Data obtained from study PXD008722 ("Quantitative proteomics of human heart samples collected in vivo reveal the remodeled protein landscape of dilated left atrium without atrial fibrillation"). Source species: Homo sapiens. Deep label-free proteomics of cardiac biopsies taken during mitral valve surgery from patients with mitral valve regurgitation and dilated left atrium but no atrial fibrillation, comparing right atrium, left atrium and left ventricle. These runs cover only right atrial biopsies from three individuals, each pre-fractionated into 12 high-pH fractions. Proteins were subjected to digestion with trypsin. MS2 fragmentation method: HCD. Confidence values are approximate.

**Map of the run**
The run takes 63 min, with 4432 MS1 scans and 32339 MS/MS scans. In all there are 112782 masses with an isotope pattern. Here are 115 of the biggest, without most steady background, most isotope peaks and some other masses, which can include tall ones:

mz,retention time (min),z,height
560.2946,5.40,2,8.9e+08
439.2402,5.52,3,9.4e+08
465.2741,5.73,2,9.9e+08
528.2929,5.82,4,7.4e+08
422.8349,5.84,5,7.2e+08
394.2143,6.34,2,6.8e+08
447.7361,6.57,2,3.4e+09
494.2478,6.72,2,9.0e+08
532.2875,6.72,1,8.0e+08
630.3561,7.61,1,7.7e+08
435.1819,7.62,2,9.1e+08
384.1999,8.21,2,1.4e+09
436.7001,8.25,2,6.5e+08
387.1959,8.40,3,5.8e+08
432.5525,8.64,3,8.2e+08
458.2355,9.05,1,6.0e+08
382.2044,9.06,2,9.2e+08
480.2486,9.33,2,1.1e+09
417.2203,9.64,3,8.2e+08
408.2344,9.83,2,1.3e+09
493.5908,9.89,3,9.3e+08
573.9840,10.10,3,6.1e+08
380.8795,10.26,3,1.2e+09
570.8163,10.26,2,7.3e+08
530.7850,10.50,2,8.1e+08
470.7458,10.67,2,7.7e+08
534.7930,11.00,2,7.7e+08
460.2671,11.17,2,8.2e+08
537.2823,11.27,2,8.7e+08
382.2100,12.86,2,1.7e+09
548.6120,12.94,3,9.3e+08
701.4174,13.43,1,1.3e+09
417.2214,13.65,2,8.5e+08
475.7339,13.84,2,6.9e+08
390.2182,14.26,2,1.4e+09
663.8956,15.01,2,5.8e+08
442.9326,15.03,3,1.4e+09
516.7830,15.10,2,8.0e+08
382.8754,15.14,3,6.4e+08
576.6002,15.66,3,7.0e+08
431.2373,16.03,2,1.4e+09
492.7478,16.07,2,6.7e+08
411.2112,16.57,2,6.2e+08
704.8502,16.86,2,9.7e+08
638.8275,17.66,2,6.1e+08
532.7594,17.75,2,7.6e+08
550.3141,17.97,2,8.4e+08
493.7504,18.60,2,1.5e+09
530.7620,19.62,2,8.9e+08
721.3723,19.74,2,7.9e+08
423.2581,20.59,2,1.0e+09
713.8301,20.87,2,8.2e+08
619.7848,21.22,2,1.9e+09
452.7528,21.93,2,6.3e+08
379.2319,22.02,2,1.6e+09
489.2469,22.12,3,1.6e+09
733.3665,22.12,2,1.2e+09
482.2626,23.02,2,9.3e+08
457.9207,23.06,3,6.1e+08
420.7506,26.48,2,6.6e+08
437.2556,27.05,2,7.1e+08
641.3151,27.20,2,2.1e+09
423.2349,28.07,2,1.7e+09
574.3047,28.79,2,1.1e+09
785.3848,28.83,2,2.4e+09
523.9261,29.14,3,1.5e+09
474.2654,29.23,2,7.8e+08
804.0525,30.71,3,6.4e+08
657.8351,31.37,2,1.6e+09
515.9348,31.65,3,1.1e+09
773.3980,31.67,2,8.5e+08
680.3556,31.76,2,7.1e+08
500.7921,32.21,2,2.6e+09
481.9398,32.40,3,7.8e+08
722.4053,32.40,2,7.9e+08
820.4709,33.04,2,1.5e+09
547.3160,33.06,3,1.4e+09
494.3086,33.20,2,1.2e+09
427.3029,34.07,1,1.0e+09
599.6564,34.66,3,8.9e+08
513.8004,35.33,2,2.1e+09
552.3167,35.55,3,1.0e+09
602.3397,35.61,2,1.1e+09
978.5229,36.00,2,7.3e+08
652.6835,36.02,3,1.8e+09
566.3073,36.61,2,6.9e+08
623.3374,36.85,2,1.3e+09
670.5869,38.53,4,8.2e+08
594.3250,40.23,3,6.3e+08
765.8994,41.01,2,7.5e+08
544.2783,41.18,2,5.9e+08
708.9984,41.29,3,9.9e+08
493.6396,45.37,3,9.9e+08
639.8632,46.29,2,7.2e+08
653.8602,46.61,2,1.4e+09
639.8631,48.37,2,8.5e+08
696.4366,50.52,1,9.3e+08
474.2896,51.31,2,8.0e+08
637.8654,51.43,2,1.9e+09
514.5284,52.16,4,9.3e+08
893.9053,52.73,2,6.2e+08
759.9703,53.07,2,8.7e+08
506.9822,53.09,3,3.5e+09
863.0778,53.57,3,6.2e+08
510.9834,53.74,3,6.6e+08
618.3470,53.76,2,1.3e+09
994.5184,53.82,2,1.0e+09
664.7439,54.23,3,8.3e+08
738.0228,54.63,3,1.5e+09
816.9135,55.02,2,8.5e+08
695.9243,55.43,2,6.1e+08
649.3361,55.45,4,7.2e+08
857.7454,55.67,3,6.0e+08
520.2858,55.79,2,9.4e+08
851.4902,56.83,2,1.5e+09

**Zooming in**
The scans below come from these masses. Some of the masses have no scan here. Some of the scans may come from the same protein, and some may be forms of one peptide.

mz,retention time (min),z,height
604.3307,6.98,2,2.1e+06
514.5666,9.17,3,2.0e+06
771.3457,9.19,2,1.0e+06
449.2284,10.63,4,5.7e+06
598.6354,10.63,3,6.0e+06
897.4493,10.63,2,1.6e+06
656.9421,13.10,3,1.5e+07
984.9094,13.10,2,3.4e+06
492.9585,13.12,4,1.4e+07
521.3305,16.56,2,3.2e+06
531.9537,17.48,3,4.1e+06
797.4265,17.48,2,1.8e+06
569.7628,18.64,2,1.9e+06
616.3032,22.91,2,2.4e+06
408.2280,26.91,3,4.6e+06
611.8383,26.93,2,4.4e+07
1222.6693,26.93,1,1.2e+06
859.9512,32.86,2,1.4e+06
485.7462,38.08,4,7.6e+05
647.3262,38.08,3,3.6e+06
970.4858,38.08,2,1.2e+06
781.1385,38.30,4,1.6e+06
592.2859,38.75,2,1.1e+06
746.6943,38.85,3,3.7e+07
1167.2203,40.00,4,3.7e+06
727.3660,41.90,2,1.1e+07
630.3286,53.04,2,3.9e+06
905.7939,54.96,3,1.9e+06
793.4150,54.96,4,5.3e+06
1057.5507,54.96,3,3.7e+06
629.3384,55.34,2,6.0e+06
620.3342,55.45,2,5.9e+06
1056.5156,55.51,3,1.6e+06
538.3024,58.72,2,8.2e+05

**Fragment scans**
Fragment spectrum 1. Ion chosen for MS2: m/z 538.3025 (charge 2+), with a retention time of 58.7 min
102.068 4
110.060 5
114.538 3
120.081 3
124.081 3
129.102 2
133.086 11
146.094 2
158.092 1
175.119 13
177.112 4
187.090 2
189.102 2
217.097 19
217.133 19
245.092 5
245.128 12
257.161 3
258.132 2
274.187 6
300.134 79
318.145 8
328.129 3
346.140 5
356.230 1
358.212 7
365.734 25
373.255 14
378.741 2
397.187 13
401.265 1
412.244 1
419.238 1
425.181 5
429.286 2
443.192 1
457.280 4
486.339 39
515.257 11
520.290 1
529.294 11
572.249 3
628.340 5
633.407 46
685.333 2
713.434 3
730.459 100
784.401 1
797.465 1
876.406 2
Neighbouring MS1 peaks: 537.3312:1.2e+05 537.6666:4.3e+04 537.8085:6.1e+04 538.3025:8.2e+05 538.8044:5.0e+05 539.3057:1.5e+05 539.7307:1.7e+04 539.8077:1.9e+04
Candidate sequences: not identified

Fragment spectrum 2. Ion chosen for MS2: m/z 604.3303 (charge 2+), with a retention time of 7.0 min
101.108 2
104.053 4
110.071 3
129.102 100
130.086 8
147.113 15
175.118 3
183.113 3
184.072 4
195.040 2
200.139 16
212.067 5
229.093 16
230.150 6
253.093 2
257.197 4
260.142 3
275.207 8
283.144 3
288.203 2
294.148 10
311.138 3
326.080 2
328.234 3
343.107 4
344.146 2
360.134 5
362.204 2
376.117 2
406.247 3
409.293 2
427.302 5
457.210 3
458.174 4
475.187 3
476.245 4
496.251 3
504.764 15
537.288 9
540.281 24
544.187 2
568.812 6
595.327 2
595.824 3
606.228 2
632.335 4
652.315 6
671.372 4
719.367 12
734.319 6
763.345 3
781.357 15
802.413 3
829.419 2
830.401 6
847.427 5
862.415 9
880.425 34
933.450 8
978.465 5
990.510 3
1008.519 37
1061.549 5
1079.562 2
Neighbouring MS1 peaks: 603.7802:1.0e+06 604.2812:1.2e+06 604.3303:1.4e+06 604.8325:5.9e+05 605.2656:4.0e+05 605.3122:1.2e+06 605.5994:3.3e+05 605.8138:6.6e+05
Candidate sequences: no confident match

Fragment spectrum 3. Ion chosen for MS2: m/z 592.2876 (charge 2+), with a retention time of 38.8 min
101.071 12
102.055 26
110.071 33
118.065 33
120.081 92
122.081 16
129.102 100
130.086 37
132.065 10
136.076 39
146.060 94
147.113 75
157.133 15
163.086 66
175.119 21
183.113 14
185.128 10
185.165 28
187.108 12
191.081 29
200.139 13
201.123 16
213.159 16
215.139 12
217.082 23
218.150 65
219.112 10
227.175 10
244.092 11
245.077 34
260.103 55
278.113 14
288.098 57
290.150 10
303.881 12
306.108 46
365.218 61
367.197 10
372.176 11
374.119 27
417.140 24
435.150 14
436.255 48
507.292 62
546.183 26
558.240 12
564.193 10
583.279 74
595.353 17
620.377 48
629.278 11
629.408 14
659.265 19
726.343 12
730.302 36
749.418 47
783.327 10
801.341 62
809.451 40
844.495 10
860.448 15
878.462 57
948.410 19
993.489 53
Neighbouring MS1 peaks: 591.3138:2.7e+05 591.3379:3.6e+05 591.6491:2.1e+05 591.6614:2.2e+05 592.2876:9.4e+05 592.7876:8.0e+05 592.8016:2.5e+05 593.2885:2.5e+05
Candidate sequences:
* W[+3.9949]DEELAAFAK [0.90]
Annotated peaks: 102.055 Imm-E; 120.081 Imm-F; 129.102 y1-H2O; 130.086 y1-NH3; 147.113 y1; 157.133 internal-LA-CO; 163.086 a1; 185.128 internal-LA; 200.139 y2-H2O; 201.123 y2-NH3; 217.082 internal-DE-CO; 218.150 y2; 219.112 internal-AF; 245.077 internal-DE; 278.113 a2; 288.098 b2-H2O; 290.150 internal-AAF; 306.108 b2; 365.218 y3; 372.176 internal-EEL; 374.119 internal-DEE; 417.140 b3-H2O; 435.150 b3; 436.255 y4; 507.292 y5; 546.183 b4-H2O; 564.193 b4; 583.279 parent-H2O++; 620.377 y6; 659.265 b5-H2O; 730.302 b6-H2O; 749.418 y7; 801.341 b7-H2O; 860.448 y8-H2O; 878.462 y8; 948.410 b8-H2O; 993.489 y9

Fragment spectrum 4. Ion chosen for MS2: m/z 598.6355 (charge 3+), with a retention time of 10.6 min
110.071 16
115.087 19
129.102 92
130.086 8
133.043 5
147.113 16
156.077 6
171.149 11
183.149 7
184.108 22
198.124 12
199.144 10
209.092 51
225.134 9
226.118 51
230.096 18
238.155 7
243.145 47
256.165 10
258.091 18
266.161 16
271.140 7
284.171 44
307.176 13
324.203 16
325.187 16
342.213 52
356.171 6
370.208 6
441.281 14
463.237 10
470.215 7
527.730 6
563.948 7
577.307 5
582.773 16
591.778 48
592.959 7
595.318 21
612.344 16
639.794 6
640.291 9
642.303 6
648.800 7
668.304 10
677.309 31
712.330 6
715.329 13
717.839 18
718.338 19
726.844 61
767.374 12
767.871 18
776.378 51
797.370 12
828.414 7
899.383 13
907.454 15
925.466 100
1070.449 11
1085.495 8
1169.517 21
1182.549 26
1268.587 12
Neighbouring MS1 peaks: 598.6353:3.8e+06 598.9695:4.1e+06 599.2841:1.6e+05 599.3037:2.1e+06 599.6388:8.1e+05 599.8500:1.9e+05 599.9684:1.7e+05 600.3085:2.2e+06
Candidate sequences:
* NKVVGNPC[+57.0215]PIC[+57.0215]RDHK [0.99]
Annotated peaks: 110.071 Imm-H; 129.102 y1-H2O; 130.086 y1-NH3; 133.043 Imm-C(cam); 147.113 y1; 171.149 internal-VV-CO; 199.144 internal-VV; 225.134 b2-H2O; 226.118 b2-NH3; 230.096 internal-PC[+57.0215]-CO; 243.145 b2; 256.165 internal-VVG; 258.091 internal-PC[+57.0215]; 266.161 y2-H2O; 271.140 internal-VGN; 284.171 y2; 324.203 b3-H2O; 325.187 b3-NH3; 342.213 b3; 370.208 internal-VVGN; 441.281 b4; 463.237 y7++; 582.773 y9-H2O++; 591.778 y9++; 592.959 parent-NH3+++; 595.318 b6-NH3; 612.344 b6; 639.794 y10-H2O++; 640.291 y10-NH3++; 642.303 internal-PIC[+57.0215]RD; 648.800 y10++; 668.304 y11-H2O++; 677.309 y11++; 715.329 y5; 717.839 y12-H2O++; 718.338 y12-NH3++; 726.844 y12++; 767.374 y13-H2O++; 767.871 y13-NH3++; 776.378 y13++; 828.414 y6; 907.454 y7-H2O; 925.466 y7; 1085.495 y8; 1182.549 y9

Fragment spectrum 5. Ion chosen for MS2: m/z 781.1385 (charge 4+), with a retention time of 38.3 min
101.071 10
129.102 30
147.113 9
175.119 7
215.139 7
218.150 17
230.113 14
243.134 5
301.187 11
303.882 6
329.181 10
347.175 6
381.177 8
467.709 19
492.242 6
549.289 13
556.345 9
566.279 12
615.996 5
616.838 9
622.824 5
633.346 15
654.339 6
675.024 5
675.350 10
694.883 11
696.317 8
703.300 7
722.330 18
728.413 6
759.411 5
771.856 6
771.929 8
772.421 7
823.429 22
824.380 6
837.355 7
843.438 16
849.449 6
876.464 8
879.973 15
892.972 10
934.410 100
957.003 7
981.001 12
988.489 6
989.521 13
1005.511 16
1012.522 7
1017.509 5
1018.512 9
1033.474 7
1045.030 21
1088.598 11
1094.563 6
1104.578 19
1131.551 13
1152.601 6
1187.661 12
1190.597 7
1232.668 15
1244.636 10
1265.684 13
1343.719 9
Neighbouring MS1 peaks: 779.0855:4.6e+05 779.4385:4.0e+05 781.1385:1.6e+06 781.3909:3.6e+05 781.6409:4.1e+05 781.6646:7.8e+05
Candidate sequences: no peptide assigned

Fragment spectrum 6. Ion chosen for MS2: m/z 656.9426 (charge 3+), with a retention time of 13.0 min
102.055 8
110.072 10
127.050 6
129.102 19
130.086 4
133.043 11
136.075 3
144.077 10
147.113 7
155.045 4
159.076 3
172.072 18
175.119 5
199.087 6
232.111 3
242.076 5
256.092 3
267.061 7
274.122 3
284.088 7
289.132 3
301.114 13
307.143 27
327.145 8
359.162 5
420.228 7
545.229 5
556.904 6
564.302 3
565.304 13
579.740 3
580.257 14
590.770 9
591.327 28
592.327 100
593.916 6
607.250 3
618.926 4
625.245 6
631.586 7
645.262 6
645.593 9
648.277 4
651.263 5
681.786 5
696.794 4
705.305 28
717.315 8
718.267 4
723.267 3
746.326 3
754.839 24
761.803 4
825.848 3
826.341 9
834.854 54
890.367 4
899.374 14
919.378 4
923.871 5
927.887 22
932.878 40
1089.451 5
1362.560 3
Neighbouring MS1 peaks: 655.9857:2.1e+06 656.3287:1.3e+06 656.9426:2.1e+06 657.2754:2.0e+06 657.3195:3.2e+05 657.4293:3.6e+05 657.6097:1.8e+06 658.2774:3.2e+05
Candidate sequences:
* NGEC[+57.0215]VNDRGSYHC[+57.0215]IC[+57.0215]K [0.99]
Annotated peaks: 102.055 Imm-E; 110.072 Imm-H; 129.102 y1-H2O; 130.086 y1-NH3; 133.043 Imm-C(cam); 136.075 Imm-Y; 144.077 a2; 147.113 y1; 155.045 b2-NH3; 172.072 b2; 274.122 internal-C[+57.0215]I; 284.088 b3-NH3; 289.132 y2-H2O; 301.114 b3; 307.143 y2; 359.162 y5++; 420.228 y3; 556.904 y13+++; 580.257 y4; 590.770 y9++; 618.926 y15+++; 651.263 parent-NH3+++; 696.794 y11-NH3++; 705.305 y11++; 717.315 y5; 746.326 y12-NH3++; 754.839 y12++; 825.848 y13-H2O++; 826.341 y13-NH3++; 834.854 y13++; 890.367 y14-H2O++; 899.374 y14++; 919.378 y15-NH3++; 927.887 y15++

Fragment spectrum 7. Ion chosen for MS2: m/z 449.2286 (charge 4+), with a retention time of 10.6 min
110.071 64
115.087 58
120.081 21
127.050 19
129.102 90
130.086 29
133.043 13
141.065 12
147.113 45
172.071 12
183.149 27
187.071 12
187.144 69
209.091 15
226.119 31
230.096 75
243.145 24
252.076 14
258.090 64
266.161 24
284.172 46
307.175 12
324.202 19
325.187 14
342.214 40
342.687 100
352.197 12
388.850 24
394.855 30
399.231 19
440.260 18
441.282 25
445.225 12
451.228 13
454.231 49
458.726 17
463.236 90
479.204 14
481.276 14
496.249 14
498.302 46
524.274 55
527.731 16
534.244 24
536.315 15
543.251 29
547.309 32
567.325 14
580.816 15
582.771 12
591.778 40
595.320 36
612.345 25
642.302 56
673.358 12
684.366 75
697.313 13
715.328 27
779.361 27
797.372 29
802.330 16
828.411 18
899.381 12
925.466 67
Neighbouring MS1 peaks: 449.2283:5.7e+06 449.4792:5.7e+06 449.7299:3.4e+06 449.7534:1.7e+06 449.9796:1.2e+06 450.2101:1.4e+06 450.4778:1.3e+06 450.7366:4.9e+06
Same neutral mass as scan 4, at another charge and at about the same time. The peaks in common include scan 4's b6, y1, y2, y5, y6, y7, y7++ and y9++.
Candidate sequences:
* NKVVGNPC[+57.0215]PIC[+57.0215]RDHK [0.99]
Annotated peaks: 110.071 Imm-H; 129.102 y1-H2O; 130.086 y1-NH3; 133.043 Imm-C(cam); 147.113 y1; 172.071 internal-GN; 226.119 b2-NH3; 230.096 internal-PC[+57.0215]-CO; 243.145 b2; 258.090 internal-PC[+57.0215]; 266.161 y2-H2O; 284.172 y2; 324.202 b3-H2O; 325.187 b3-NH3; 342.214 b3; 394.855 y9+++; 441.282 b4; 454.231 y7-H2O++; 463.236 y7++; 481.276 b5-NH3; 498.302 b5; 534.244 y8-H2O++; 543.251 y8++; 582.771 y9-H2O++; 591.778 y9++; 595.320 b6-NH3; 612.345 b6; 642.302 internal-PIC[+57.0215]RD; 697.313 y5-H2O; 715.328 y5; 779.361 internal-PIC[+57.0215]RDH; 828.411 y6; 925.466 y7

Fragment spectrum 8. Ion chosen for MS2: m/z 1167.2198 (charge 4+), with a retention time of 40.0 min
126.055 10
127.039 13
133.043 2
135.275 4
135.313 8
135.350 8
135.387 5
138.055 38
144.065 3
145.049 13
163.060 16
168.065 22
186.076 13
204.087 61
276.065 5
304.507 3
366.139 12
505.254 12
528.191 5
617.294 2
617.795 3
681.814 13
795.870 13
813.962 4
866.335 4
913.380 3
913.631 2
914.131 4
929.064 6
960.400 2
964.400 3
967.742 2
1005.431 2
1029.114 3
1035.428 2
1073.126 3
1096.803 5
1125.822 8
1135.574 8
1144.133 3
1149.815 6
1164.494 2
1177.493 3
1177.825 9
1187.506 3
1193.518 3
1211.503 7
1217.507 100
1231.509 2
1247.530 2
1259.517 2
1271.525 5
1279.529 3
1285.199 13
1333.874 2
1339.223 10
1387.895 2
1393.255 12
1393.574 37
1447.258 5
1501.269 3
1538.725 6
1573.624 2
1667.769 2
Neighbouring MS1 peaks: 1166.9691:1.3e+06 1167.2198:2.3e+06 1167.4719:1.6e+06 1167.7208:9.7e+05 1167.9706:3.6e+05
Candidate sequences:
* C[+57.0215]DSGFALDSEERN[+1216.4229]C[+57.0215]TDIDEC[+57.0215]RISPDLC[+57.0215]GR as its M+2 isotope [0.90]
Annotated peaks: 133.043 a1; 138.055 HexNAc fragment; 144.065 HexNAc fragment; 168.065 HexNAc-2H2O; 186.076 HexNAc-H2O; 204.087 HexNAc; 276.065 b2; 366.139 HexHexNAc; 505.254 y4; 528.191 Hex2HexNAc; 617.294 y10++; 617.795 y10++ iso1; 681.814 y11++; 795.870 y13++; 866.335 b8; 913.380 Y1++++; 913.631 Y1++++ iso1; 1029.114 y26+++; 1149.815 Y0+++; 1217.507 Y1+++; 1285.199 Y2+++; 1339.223 Y3+++; 1447.258 Y5+++

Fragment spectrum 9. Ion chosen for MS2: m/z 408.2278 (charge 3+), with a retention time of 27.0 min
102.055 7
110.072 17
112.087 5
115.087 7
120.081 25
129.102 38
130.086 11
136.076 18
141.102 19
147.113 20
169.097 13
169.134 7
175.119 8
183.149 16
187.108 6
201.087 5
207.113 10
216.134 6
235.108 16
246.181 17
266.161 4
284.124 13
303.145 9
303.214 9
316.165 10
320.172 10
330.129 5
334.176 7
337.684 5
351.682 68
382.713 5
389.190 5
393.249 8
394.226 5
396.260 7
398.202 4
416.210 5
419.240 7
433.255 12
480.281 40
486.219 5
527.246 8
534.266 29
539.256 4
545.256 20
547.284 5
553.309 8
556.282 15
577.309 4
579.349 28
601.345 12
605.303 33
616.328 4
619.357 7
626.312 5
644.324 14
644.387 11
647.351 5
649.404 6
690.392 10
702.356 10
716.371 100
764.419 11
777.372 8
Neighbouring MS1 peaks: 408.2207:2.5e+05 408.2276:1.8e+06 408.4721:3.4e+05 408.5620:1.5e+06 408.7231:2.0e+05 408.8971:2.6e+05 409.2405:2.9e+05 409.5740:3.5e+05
Candidate sequences:
* SKAEEVVSFVK [0.99]
Annotated peaks: 102.055 Imm-E; 120.081 Imm-F; 129.102 y1-H2O; 130.086 y1-NH3; 147.113 y1; 216.134 b2; 246.181 y2; 316.165 internal-VSF-H2O; 330.129 internal-AEE; 334.176 internal-VSF; 393.249 y3; 398.202 b4-H2O; 416.210 b4; 480.281 y4; 527.246 b5-H2O; 545.256 b5; 579.349 y5; 616.328 a6; 626.312 b6-H2O; 644.324 b6

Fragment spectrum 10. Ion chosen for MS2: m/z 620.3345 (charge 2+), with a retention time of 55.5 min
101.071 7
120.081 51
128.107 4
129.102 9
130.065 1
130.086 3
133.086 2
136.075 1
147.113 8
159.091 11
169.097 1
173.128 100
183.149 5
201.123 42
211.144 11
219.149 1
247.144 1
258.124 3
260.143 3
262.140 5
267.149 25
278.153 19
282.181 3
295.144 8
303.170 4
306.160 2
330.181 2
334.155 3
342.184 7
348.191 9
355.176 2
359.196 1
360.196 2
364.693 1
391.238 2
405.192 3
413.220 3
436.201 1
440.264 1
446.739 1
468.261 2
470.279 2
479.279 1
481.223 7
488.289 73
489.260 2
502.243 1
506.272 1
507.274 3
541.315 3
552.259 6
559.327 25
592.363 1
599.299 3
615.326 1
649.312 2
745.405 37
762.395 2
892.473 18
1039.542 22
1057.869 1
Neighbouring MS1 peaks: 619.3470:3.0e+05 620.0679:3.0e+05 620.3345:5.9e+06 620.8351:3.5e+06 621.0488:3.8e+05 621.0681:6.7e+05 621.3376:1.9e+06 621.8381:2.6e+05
Candidate sequences:
* TVFFWAPIMK [0.99]
Annotated peaks: 120.081 Imm-F; 129.102 y1-H2O; 130.086 y1-NH3; 147.113 y1; 159.091 Imm-W; 169.097 internal-AP; 173.128 a2; 183.149 internal-PI-CO; 201.123 b2; 211.144 internal-PI; 219.149 internal-VF-CO; 247.144 internal-VF; 258.124 internal-WA; 260.143 y2-H2O; 267.149 internal-FF-CO; 278.153 y2; 282.181 internal-API; 295.144 internal-FF; 306.160 internal-FW-CO; 330.181 b3-H2O; 334.155 internal-FW; 342.184 internal-PIM; 348.191 b3; 355.176 internal-WAP; 364.693 y6-NH3++; 391.238 y3; 405.192 internal-FWA; 413.220 internal-APIM; 446.739 y7++; 468.261 internal-WAPI; 470.279 y4-H2O; 481.223 internal-FFW; 488.289 y4; 502.243 internal-FWAP; 552.259 internal-FFWA; 559.327 y5; 745.405 y6; 892.473 y7; 1039.542 y8

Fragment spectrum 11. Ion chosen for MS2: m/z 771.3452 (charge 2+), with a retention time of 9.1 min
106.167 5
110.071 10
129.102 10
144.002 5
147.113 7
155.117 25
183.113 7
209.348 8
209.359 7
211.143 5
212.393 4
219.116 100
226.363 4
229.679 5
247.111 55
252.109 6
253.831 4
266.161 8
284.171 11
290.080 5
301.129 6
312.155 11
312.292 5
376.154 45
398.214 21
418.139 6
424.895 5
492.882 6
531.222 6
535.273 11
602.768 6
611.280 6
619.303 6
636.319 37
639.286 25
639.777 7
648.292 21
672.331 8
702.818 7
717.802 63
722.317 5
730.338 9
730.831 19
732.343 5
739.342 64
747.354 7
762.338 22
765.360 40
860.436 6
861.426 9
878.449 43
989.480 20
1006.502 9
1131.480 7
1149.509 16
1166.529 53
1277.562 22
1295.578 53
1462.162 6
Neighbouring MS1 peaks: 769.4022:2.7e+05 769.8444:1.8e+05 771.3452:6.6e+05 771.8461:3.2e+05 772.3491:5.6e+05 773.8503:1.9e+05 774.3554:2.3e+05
Candidate sequences:
* M[+15.9949]VEC[+57.0215]QLETHNHK [0.99]
Annotated peaks: 110.071 Imm-H; 129.102 y1-H2O; 147.113 y1; 183.113 b2-CH4SO; 219.116 a2; 247.111 b2; 252.109 internal-HN; 266.161 y2-H2O; 284.171 y2; 290.080 internal-EC[+57.0215]; 312.155 b3-CH4SO; 376.154 b3; 398.214 y3; 418.139 internal-EC[+57.0215]Q; 531.222 internal-EC[+57.0215]QL; 535.273 y4; 636.319 y5; 639.286 y10-H2O++; 639.777 y10-NH3++; 648.292 y10++; 739.342 parent-CH4SO++; 747.354 y6-H2O; 762.338 parent-H2O++; 765.360 y6; 860.436 y7-H2O; 861.426 y7-NH3; 878.449 y7; 989.480 y8-NH3; 1006.502 y8; 1149.509 y9-NH3; 1166.529 y9; 1277.562 y10-H2O; 1295.578 y10

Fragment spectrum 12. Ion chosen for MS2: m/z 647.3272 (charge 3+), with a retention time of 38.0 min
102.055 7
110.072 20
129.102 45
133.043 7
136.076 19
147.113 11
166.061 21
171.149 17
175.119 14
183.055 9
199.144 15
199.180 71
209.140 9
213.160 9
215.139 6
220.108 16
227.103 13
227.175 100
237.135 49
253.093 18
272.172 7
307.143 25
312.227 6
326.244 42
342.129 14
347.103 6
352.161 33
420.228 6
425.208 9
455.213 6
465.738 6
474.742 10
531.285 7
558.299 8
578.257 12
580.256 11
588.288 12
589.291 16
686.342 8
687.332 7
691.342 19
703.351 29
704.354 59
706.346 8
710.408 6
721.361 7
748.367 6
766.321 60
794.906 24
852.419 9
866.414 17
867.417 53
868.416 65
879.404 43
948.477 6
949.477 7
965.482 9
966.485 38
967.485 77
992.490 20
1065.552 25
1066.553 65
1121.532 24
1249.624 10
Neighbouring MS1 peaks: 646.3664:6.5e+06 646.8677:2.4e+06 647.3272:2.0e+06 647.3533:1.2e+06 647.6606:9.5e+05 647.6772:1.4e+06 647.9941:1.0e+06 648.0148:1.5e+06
Candidate sequences:
* VHDPEIKEIIGEC[+57.0215]IC[+57.0215]K [0.99]
Annotated peaks: 102.055 Imm-E; 110.072 Imm-H; 129.102 y1-H2O; 133.043 Imm-C(cam); 147.113 y1; 209.140 a2; 237.135 b2; 307.143 y2; 342.129 internal-DPE; 347.103 internal-GEC[+57.0215]; 352.161 b3; 420.228 y3; 455.213 internal-DPEI; 465.738 b8-H2O++; 474.742 b8++; 531.285 b9++; 578.257 b5; 580.256 y4; 691.342 b6; 710.408 internal-PEIKEI; 766.321 y6; 794.906 y13++; 852.419 y14++; 879.404 y7; 948.477 b8; 949.477 b8 iso1; 992.490 y8; 1121.532 y9; 1249.624 y10

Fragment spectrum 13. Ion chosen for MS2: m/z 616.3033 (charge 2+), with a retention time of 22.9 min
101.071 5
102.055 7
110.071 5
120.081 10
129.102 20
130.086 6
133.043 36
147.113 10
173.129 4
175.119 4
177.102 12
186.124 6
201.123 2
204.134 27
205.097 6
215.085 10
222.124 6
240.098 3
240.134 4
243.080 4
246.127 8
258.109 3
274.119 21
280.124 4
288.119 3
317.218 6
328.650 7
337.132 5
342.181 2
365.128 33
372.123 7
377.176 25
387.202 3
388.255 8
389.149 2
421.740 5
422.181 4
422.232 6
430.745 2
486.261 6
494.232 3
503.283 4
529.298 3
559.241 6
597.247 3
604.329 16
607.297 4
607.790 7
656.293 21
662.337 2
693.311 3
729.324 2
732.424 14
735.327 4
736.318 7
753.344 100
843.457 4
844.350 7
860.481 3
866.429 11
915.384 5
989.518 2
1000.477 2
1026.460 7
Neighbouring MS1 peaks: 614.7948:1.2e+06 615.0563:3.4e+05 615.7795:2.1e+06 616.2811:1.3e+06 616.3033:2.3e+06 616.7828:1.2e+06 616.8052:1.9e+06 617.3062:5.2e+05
Candidate sequences:
* C[+39.9949]VEQKTDALGK [0.75]
Annotated peaks: 101.071 Imm-Q; 102.055 Imm-E; 129.102 y1-H2O; 130.086 y1-NH3; 147.113 y1; 186.124 y2-H2O; 204.134 y2; 215.085 a2; 243.080 b2; 288.119 internal-TDA; 317.218 y3; 372.123 b3; 388.255 y4; 421.740 y8-H2O++; 422.232 y8-NH3++; 430.745 y8++; 486.261 y5-NH3; 503.283 y5; 604.329 y6; 607.297 parent-H2O++; 607.790 parent-NH3++; 729.324 b6; 732.424 y7; 843.457 y8-NH3; 844.350 b7; 860.481 y8; 915.384 b8; 989.518 y9

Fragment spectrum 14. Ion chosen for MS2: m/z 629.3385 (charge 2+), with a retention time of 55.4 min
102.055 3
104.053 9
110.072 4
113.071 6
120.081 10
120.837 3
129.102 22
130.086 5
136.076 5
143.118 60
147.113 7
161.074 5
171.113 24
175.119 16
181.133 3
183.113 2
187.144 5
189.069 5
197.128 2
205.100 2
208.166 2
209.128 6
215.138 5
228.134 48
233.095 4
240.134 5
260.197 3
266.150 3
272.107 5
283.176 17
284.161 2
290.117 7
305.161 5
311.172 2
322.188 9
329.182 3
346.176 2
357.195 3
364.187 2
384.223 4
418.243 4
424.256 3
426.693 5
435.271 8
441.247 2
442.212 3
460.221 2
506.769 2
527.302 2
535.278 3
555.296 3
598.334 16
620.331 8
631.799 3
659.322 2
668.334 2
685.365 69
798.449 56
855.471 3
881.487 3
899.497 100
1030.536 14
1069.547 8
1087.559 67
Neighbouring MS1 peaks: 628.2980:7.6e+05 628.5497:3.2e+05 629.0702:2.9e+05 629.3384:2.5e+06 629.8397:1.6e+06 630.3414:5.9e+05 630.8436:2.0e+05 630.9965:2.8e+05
Candidate sequences:
* GLGMTLSYLFR [0.99]
Annotated peaks: 104.053 Imm-M; 120.081 Imm-F; 136.076 Imm-Y; 143.118 a2; 161.074 internal-GM-CO; 171.113 b2; 175.119 y1; 187.144 internal-TL-CO; 189.069 internal-GM; 197.128 internal-TL-H2O; 205.100 internal-MT-CO; 215.138 internal-TL; 228.134 b3; 233.095 internal-MT; 272.107 internal-GMT-H2O; 290.117 internal-GMT; 305.161 y2-NH3; 322.188 y2; 346.176 internal-MTL; 364.187 internal-LSY; 418.243 y3-NH3; 435.271 y3; 441.247 y7-H2O++; 442.212 b5-H2O; 460.221 b5; 506.769 y8-H2O++; 535.278 y9-H2O++; 555.296 b6-H2O; 598.334 y4; 620.331 parent-H2O++; 668.334 y5-NH3; 685.365 y5; 798.449 y6; 881.487 y7-H2O; 899.497 y7; 1030.536 y8; 1069.547 y9-H2O; 1087.559 y9

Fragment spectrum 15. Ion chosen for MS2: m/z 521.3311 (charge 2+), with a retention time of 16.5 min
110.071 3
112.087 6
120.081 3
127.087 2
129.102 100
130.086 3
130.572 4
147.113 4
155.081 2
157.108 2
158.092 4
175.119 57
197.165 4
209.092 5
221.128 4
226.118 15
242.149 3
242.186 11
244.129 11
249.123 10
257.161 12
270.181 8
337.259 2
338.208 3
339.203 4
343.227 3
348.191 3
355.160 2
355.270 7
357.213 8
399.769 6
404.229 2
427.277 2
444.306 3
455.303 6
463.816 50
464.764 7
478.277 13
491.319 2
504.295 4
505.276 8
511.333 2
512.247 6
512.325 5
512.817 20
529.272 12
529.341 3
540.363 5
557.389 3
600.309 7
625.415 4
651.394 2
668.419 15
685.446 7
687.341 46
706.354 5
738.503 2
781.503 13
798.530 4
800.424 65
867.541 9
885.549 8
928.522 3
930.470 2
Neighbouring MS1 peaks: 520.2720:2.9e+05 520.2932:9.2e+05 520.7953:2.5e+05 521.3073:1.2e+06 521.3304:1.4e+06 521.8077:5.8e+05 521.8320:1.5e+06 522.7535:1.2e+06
Candidate sequences:
* DKIQLLRR [0.99]
Annotated peaks: 112.087 Imm-R-NH3; 157.108 y1-H2O; 158.092 y1-NH3; 175.119 y1; 226.118 b2-H2O; 244.129 b2; 339.203 b3-H2O; 343.227 y5++; 357.213 b3; 399.769 y6++; 427.277 y3-NH3; 444.306 y3; 455.303 y7-NH3++; 463.816 y7++; 511.333 internal-QLLR; 512.325 parent-H2O++; 512.817 parent-NH3++; 540.363 y4-NH3; 557.389 y4; 668.419 y5-NH3; 685.446 y5; 781.503 y6-NH3; 798.530 y6; 867.541 b7

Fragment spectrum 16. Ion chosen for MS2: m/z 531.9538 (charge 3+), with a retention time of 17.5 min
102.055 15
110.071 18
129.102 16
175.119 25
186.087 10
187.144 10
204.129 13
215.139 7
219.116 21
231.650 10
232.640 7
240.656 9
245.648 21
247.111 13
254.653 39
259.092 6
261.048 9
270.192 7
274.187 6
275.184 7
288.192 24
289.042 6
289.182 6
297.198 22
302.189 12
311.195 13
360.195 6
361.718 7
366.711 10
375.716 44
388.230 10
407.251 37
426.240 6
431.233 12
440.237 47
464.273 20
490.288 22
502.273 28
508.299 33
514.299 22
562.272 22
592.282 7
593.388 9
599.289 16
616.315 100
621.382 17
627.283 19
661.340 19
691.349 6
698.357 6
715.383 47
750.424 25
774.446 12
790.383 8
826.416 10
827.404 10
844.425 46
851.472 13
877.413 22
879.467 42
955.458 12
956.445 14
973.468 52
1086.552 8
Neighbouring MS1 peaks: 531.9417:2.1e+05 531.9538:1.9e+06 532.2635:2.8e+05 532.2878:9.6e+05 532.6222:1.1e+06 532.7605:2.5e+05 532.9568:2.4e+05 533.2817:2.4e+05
Candidate sequences:
* RLHTLEEVNNNVR [0.99]
Annotated peaks: 102.055 Imm-E; 110.071 Imm-H; 175.119 y1; 187.144 internal-TL-CO; 204.129 b3++; 215.139 internal-TL; 245.648 b4-H2O++; 254.653 b4++; 259.092 internal-EE; 270.192 b2; 274.187 y2; 302.189 b5-H2O++; 311.195 b5++; 366.711 b6-H2O++; 375.716 b6++; 388.230 y3; 407.251 b3; 431.233 b7-H2O++; 440.237 b7++; 490.288 b4-H2O; 502.273 y4; 508.299 b4; 593.388 a5; 599.289 y5-NH3; 616.315 y5; 621.382 b5; 698.357 y6-NH3; 715.383 y6; 750.424 b6; 826.416 y7-H2O; 827.404 y7-NH3; 844.425 y7; 851.472 a7; 879.467 b7; 955.458 y8-H2O; 956.445 y8-NH3; 973.468 y8; 1086.552 y9

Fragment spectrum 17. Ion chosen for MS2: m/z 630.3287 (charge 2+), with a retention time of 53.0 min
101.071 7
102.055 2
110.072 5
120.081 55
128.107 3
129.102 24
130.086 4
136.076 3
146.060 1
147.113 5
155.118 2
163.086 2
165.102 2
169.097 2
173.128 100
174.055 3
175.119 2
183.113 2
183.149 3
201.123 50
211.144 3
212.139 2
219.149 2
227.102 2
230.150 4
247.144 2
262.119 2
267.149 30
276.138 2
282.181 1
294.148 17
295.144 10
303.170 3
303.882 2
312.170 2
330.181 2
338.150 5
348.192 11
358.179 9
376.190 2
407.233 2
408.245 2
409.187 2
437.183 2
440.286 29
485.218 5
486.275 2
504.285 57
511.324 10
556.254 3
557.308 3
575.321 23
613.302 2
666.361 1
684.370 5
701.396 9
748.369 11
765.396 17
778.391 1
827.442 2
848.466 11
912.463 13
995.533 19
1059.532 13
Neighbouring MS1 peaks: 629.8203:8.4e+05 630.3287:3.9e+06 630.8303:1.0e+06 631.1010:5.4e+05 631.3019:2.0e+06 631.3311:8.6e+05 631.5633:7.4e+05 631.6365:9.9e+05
Relative to scan 10, this peptide measures about 19.99 Da heavier. Shared peaks include that scan's b2, b3 and y1. Shifted by that mass: scan 10's y6 to 765.396, y7 to 912.463, y8 to 1059.532.
Candidate sequences:
* TVFFW[+3.9949]APIM[+15.9949]K [0.90]
Annotated peaks: 120.081 Imm-F; 129.102 y1-H2O; 130.086 y1-NH3; 147.113 y1; 169.097 internal-AP; 173.128 a2; 183.113 b2-H2O; 183.149 internal-PI-CO; 201.123 b2; 211.144 internal-PI; 219.149 internal-VF-CO; 230.150 y2-CH4SO; 247.144 internal-VF; 262.119 internal-W[+3.9949]A; 267.149 internal-FF-CO; 276.138 y2-H2O; 282.181 internal-API; 294.148 y2; 295.144 internal-FF; 330.181 b3-H2O; 338.150 internal-FW[+3.9949]; 348.192 b3; 358.179 internal-PIM[+15.9949]; 407.233 y3; 409.187 internal-FW[+3.9949]A; 440.286 y4-CH4SO; 485.218 internal-FFW[+3.9949]; 486.275 y4-H2O; 504.285 y4; 511.324 y5-CH4SO; 556.254 internal-FFW[+3.9949]A; 575.321 y5; 701.396 y6-CH4SO; 748.369 y6-NH3; 765.396 y6; 848.466 y7-CH4SO; 912.463 y7; 995.533 y8-CH4SO; 1059.532 y8

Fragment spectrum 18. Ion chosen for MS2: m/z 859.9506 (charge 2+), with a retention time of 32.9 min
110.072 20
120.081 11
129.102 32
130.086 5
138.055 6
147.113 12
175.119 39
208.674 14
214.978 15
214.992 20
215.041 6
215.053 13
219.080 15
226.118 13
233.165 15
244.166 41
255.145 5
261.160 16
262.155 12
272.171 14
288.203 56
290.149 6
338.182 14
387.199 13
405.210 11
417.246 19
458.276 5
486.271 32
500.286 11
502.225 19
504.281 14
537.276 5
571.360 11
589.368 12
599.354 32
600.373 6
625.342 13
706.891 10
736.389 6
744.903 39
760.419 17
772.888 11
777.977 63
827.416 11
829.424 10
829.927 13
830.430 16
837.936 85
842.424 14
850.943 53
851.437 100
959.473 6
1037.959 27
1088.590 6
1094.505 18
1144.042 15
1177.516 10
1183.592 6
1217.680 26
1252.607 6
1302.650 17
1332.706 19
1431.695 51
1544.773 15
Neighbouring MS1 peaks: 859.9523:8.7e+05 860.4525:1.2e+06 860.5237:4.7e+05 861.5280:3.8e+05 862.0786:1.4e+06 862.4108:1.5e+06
Candidate sequences:
* TERDSLKETIEELR [0.99]
Annotated peaks: 175.119 y1; 288.203 y2; 387.199 b3; 417.246 y3; 502.225 b4; 736.389 y12-NH3++; 744.903 y12++; 760.419 y6; 772.888 b13++; 830.430 b7; 850.943 parent-H2O++; 851.437 parent-NH3++; 959.473 b8; 1217.680 y10; 1302.650 b11; 1332.706 y11; 1431.695 b12; 1544.773 b13

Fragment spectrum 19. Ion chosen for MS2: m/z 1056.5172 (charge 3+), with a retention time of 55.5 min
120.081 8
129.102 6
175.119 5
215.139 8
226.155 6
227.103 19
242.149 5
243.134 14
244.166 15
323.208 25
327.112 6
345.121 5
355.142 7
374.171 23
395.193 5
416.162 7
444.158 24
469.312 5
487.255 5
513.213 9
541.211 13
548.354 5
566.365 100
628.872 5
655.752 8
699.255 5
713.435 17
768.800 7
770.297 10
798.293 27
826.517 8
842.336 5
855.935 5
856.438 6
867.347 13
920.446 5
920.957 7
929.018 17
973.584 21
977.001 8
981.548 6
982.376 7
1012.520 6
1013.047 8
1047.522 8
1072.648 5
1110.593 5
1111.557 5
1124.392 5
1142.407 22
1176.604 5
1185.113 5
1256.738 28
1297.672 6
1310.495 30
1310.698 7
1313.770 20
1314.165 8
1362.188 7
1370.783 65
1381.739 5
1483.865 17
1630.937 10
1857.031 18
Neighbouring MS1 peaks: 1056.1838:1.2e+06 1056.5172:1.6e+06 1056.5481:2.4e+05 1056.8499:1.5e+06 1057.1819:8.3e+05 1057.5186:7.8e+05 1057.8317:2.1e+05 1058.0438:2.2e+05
Candidate sequences: unassigned

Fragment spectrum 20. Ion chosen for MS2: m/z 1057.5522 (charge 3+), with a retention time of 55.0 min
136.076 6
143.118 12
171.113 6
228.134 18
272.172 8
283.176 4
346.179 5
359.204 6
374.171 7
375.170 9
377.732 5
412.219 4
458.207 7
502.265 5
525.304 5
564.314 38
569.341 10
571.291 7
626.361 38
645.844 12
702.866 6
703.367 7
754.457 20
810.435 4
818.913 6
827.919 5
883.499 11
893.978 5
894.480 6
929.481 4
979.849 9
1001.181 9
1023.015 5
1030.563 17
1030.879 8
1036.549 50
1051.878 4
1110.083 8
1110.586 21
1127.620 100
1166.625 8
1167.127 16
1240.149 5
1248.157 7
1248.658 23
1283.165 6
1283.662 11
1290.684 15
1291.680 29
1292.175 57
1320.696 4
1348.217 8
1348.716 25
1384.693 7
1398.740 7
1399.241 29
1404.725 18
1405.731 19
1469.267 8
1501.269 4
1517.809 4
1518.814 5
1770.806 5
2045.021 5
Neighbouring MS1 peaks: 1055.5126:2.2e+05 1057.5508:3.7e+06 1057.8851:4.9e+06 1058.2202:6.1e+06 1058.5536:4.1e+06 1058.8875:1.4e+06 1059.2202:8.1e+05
Candidate sequences:
* GLGM[+15.9949]TLSYLFREPATINYPFEKGPLSPR [0.99]
Annotated peaks: 136.076 Imm-Y; 143.118 a2; 171.113 b2; 228.134 b3; 272.172 y2; 283.176 internal-KGP; 359.204 y3; 374.171 internal-PFE; 375.170 b4; 377.732 y7++; 412.219 b5-CH4SO; 458.207 b5-H2O; 502.265 internal-PFEK; 525.304 b6-CH4SO; 564.314 y10++; 569.341 y5; 571.291 b6-H2O; 626.361 y6; 645.844 y11++; 702.866 y12++; 703.367 y12++ iso1; 754.457 y7; 818.913 b15-NH3++; 883.499 y8; 893.978 y16++; 894.480 y16++ iso1; 1030.563 y9; 1036.549 y18++; 1051.878 parent-NH3+++; 1110.083 y19++; 1110.586 y10-NH3; 1127.620 y10; 1166.625 y20++; 1167.127 y20++ iso1; 1248.157 y21++; 1283.165 y22-NH3++; 1283.662 y22-NH3++ iso1; 1290.684 y11; 1291.680 y22++; 1292.175 y22++ iso1; 1320.696 b12-CH4SO; 1348.217 y23++; 1384.693 b12; 1398.740 y24++; 1404.725 y12; 1405.731 y12 iso1; 1517.809 y13; 1518.814 y13 iso1

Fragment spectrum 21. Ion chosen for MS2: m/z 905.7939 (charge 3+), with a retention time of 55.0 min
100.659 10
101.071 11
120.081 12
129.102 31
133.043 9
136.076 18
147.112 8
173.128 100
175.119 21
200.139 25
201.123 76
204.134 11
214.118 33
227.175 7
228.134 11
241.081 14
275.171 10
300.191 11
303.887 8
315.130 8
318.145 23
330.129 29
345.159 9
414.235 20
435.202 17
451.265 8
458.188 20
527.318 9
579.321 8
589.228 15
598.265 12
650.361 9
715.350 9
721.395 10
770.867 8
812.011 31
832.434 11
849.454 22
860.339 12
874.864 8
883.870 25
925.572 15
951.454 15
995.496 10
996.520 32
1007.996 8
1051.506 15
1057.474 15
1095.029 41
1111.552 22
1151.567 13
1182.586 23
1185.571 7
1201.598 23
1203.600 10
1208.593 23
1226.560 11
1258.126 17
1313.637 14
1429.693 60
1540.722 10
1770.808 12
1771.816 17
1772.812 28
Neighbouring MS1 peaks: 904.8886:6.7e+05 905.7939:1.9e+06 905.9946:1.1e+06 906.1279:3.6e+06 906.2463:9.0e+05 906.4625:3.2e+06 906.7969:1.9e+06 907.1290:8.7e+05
Candidate sequences:
* TVVNISSLC[+57.0215]ALQPFKGW[+31.9898]ALYC[+57.0215]AGK [0.85]
Annotated peaks: 101.071 Imm-Q; 120.081 Imm-F; 129.102 y1-H2O; 133.043 Imm-C(cam); 136.076 Imm-Y; 147.112 y1; 173.128 a2; 200.139 internal-NI-CO; 201.123 b2; 204.134 y2; 214.118 internal-VN; 228.134 internal-NI; 275.171 y3; 300.191 b3; 345.159 internal-LC[+57.0215]A; 414.235 b4; 435.202 y4; 527.318 b5; 598.265 y5; 715.350 y12++; 770.867 y13-NH3++; 849.454 b16-H2O++; 951.454 y16++; 1007.996 y17++; 1051.506 y18++; 1057.474 y9; 1095.029 y19++; 1151.567 y20++; 1185.571 y10; 1208.593 y21++; 1258.126 y22++; 1429.693 y12; 1540.722 y13-NH3

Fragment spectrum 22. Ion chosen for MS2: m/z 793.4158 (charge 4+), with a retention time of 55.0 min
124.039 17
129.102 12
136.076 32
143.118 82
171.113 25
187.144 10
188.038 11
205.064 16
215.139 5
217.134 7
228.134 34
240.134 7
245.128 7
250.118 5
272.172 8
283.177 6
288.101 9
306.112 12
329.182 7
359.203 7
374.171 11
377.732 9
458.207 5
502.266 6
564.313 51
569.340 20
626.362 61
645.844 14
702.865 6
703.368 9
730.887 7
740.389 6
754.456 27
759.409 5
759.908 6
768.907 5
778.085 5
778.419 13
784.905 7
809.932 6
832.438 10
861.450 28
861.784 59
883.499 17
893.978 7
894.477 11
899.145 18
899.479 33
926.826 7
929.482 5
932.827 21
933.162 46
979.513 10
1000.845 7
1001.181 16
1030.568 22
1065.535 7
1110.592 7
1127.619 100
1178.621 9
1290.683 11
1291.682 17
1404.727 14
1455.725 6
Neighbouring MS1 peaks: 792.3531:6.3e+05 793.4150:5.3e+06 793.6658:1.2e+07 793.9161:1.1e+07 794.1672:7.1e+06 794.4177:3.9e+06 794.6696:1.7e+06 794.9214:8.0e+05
The same neutral mass as scan 20, at another charge and at about the same time. The peaks in common include that scan's y10, y10++, y11, y11++, y12, y12++, y16++ and y22++.
Candidate sequences:
* GLGM[+15.9949]TLSYLFREPATINYPFEKGPLSPR [0.99]
Annotated peaks: 136.076 Imm-Y; 143.118 a2; 171.113 b2; 187.144 internal-TL-CO; 205.064 internal-GM[+15.9949]; 215.139 internal-TL; 217.134 internal-PF-CO; 228.134 b3; 245.128 internal-PF; 272.172 y2; 283.177 internal-KGP; 288.101 internal-GM[+15.9949]T-H2O; 306.112 internal-GM[+15.9949]T; 329.182 internal-TIN; 359.203 y3; 374.171 internal-PFE; 377.732 y7++; 458.207 b5-H2O; 502.266 internal-PFEK; 564.313 y10++; 569.340 y5; 626.362 y6; 645.844 y11++; 702.865 y12++; 703.368 y12++ iso1; 740.389 y19+++; 754.456 y7; 759.409 y13++; 759.908 y13++ iso1; 778.085 y20+++; 778.419 y20+++ iso1; 809.932 y14++; 832.438 y21+++; 861.450 y22+++; 861.784 y22+++ iso1; 883.499 y8; 893.978 y16++; 894.477 y16++ iso1; 899.145 y23+++; 899.479 y23+++ iso1; 932.827 y24+++; 933.162 y24+++ iso1; 1000.845 y26+++; 1001.181 y26+++ iso1; 1030.568 y9; 1110.592 y10-NH3; 1127.619 y10; 1290.683 y11; 1291.682 y22++; 1404.727 y12

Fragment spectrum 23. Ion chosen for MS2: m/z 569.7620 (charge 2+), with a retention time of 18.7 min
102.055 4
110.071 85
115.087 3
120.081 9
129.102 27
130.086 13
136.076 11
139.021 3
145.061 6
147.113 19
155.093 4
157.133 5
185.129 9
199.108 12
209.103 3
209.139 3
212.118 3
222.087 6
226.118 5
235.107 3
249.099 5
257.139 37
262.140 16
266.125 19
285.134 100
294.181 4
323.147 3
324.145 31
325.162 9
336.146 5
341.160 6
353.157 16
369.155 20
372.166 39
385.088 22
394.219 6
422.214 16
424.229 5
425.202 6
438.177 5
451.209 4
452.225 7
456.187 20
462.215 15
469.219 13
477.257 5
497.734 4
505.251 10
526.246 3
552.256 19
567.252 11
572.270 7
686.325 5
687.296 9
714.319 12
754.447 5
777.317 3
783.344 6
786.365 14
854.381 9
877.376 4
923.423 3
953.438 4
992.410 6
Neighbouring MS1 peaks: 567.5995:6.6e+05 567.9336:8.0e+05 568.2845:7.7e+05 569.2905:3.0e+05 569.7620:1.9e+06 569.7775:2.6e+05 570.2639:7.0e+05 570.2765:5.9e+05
Candidate sequences:
* SGAHVDFYDK [0.99]
Annotated peaks: 110.071 Imm-H; 120.081 Imm-F; 129.102 y1-H2O; 130.086 y1-NH3; 136.076 Imm-Y; 145.061 b2; 147.113 y1; 262.140 y2; 266.125 internal-GAH; 325.162 a4; 353.157 b4; 424.229 a5; 425.202 y3; 452.225 b5; 462.215 y7++; 497.734 y8++; 526.246 y9++; 567.252 b6; 572.270 y4; 686.325 a7; 687.296 y5; 714.319 b7; 786.365 y6; 877.376 b8; 923.423 y7; 992.410 b9

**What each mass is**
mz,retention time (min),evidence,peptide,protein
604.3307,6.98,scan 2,unknown,-
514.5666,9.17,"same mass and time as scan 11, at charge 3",M[+15.9949]VEC[+57.0215]QLETHNHK,WNK2
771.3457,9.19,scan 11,M[+15.9949]VEC[+57.0215]QLETHNHK,WNK2
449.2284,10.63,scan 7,NKVVGNPC[+57.0215]PIC[+57.0215]RDHK,MRPS18B
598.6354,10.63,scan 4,NKVVGNPC[+57.0215]PIC[+57.0215]RDHK,MRPS18B
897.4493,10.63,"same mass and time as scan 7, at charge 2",NKVVGNPC[+57.0215]PIC[+57.0215]RDHK,MRPS18B
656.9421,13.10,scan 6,NGEC[+57.0215]VNDRGSYHC[+57.0215]IC[+57.0215]K,FBN1
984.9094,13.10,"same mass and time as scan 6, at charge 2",NGEC[+57.0215]VNDRGSYHC[+57.0215]IC[+57.0215]K,FBN1
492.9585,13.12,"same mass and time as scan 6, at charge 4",NGEC[+57.0215]VNDRGSYHC[+57.0215]IC[+57.0215]K,FBN1
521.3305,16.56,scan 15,DKIQLLRR,ATPAF1
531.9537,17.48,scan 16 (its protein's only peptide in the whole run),RLHTLEEVNNNVR,GGA3 (rests on one peptide)
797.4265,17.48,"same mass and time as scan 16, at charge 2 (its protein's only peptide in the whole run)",RLHTLEEVNNNVR,GGA3 (rests on one peptide)
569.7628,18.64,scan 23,SGAHVDFYDK,SPR
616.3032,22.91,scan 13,C[+39.9949]VEQKTDALGK (uncertain),"ATPAF1, if the peptide is right"
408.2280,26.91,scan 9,SKAEEVVSFVK,FUNDC2
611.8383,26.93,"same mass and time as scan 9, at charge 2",SKAEEVVSFVK,FUNDC2
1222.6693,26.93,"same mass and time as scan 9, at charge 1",SKAEEVVSFVK,FUNDC2
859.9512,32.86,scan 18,TERDSLKETIEELR,HOOK3
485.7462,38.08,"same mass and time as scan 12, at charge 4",VHDPEIKEIIGEC[+57.0215]IC[+57.0215]K,WNK2
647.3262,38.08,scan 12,VHDPEIKEIIGEC[+57.0215]IC[+57.0215]K,WNK2
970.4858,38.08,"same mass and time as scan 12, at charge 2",VHDPEIKEIIGEC[+57.0215]IC[+57.0215]K,WNK2
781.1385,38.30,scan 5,unknown,-
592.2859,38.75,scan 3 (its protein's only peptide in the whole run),W[+3.9949]DEELAAFAK,PI16 (rests on one peptide)
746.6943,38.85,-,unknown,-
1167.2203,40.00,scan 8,C[+57.0215]DSGFALDSEERN[+1216.4229]C[+57.0215]TDIDEC[+57.0215]RISPDLC[+57.0215]GR as its M+2 isotope,FBN1
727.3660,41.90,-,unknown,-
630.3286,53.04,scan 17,TVFFW[+3.9949]APIM[+15.9949]K,MPC2
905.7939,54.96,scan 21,TVVNISSLC[+57.0215]ALQPFKGW[+31.9898]ALYC[+57.0215]AGK,SPR
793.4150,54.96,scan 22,GLGM[+15.9949]TLSYLFREPATINYPFEKGPLSPR,NDUFS8
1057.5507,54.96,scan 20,GLGM[+15.9949]TLSYLFREPATINYPFEKGPLSPR,NDUFS8
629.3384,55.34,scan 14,GLGMTLSYLFR,NDUFS8
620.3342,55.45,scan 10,TVFFWAPIMK,MPC2
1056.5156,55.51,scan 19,unknown,-
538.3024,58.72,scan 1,unknown,-

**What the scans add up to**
- Scans 6 and 8: 2 peptides of Fibrillin-1 (FBN1, P35555). These scans cover residues 1055-1083 and 2415-2430 of its 2871 residues.
- Scans 11 and 12: 2 peptides of Serine/threonine-protein kinase WNK2 (WNK2, Q9Y3S1). These scans cover residues 421-436 and 1201-1212 of its 2297 residues.
- Scans 14, 20 and 22: 2 peptides of NADH dehydrogenase [ubiquinone] iron-sulfur protein 8, mitochondrial (NDUFS8, O00217). These scans cover residues 67-94 of its 210 residues.
- Scans 21 and 23: 2 peptides of Sepiapterin reductase (SPR, P35270). These scans cover residues 151-174 and 252-261 of its 261 residues.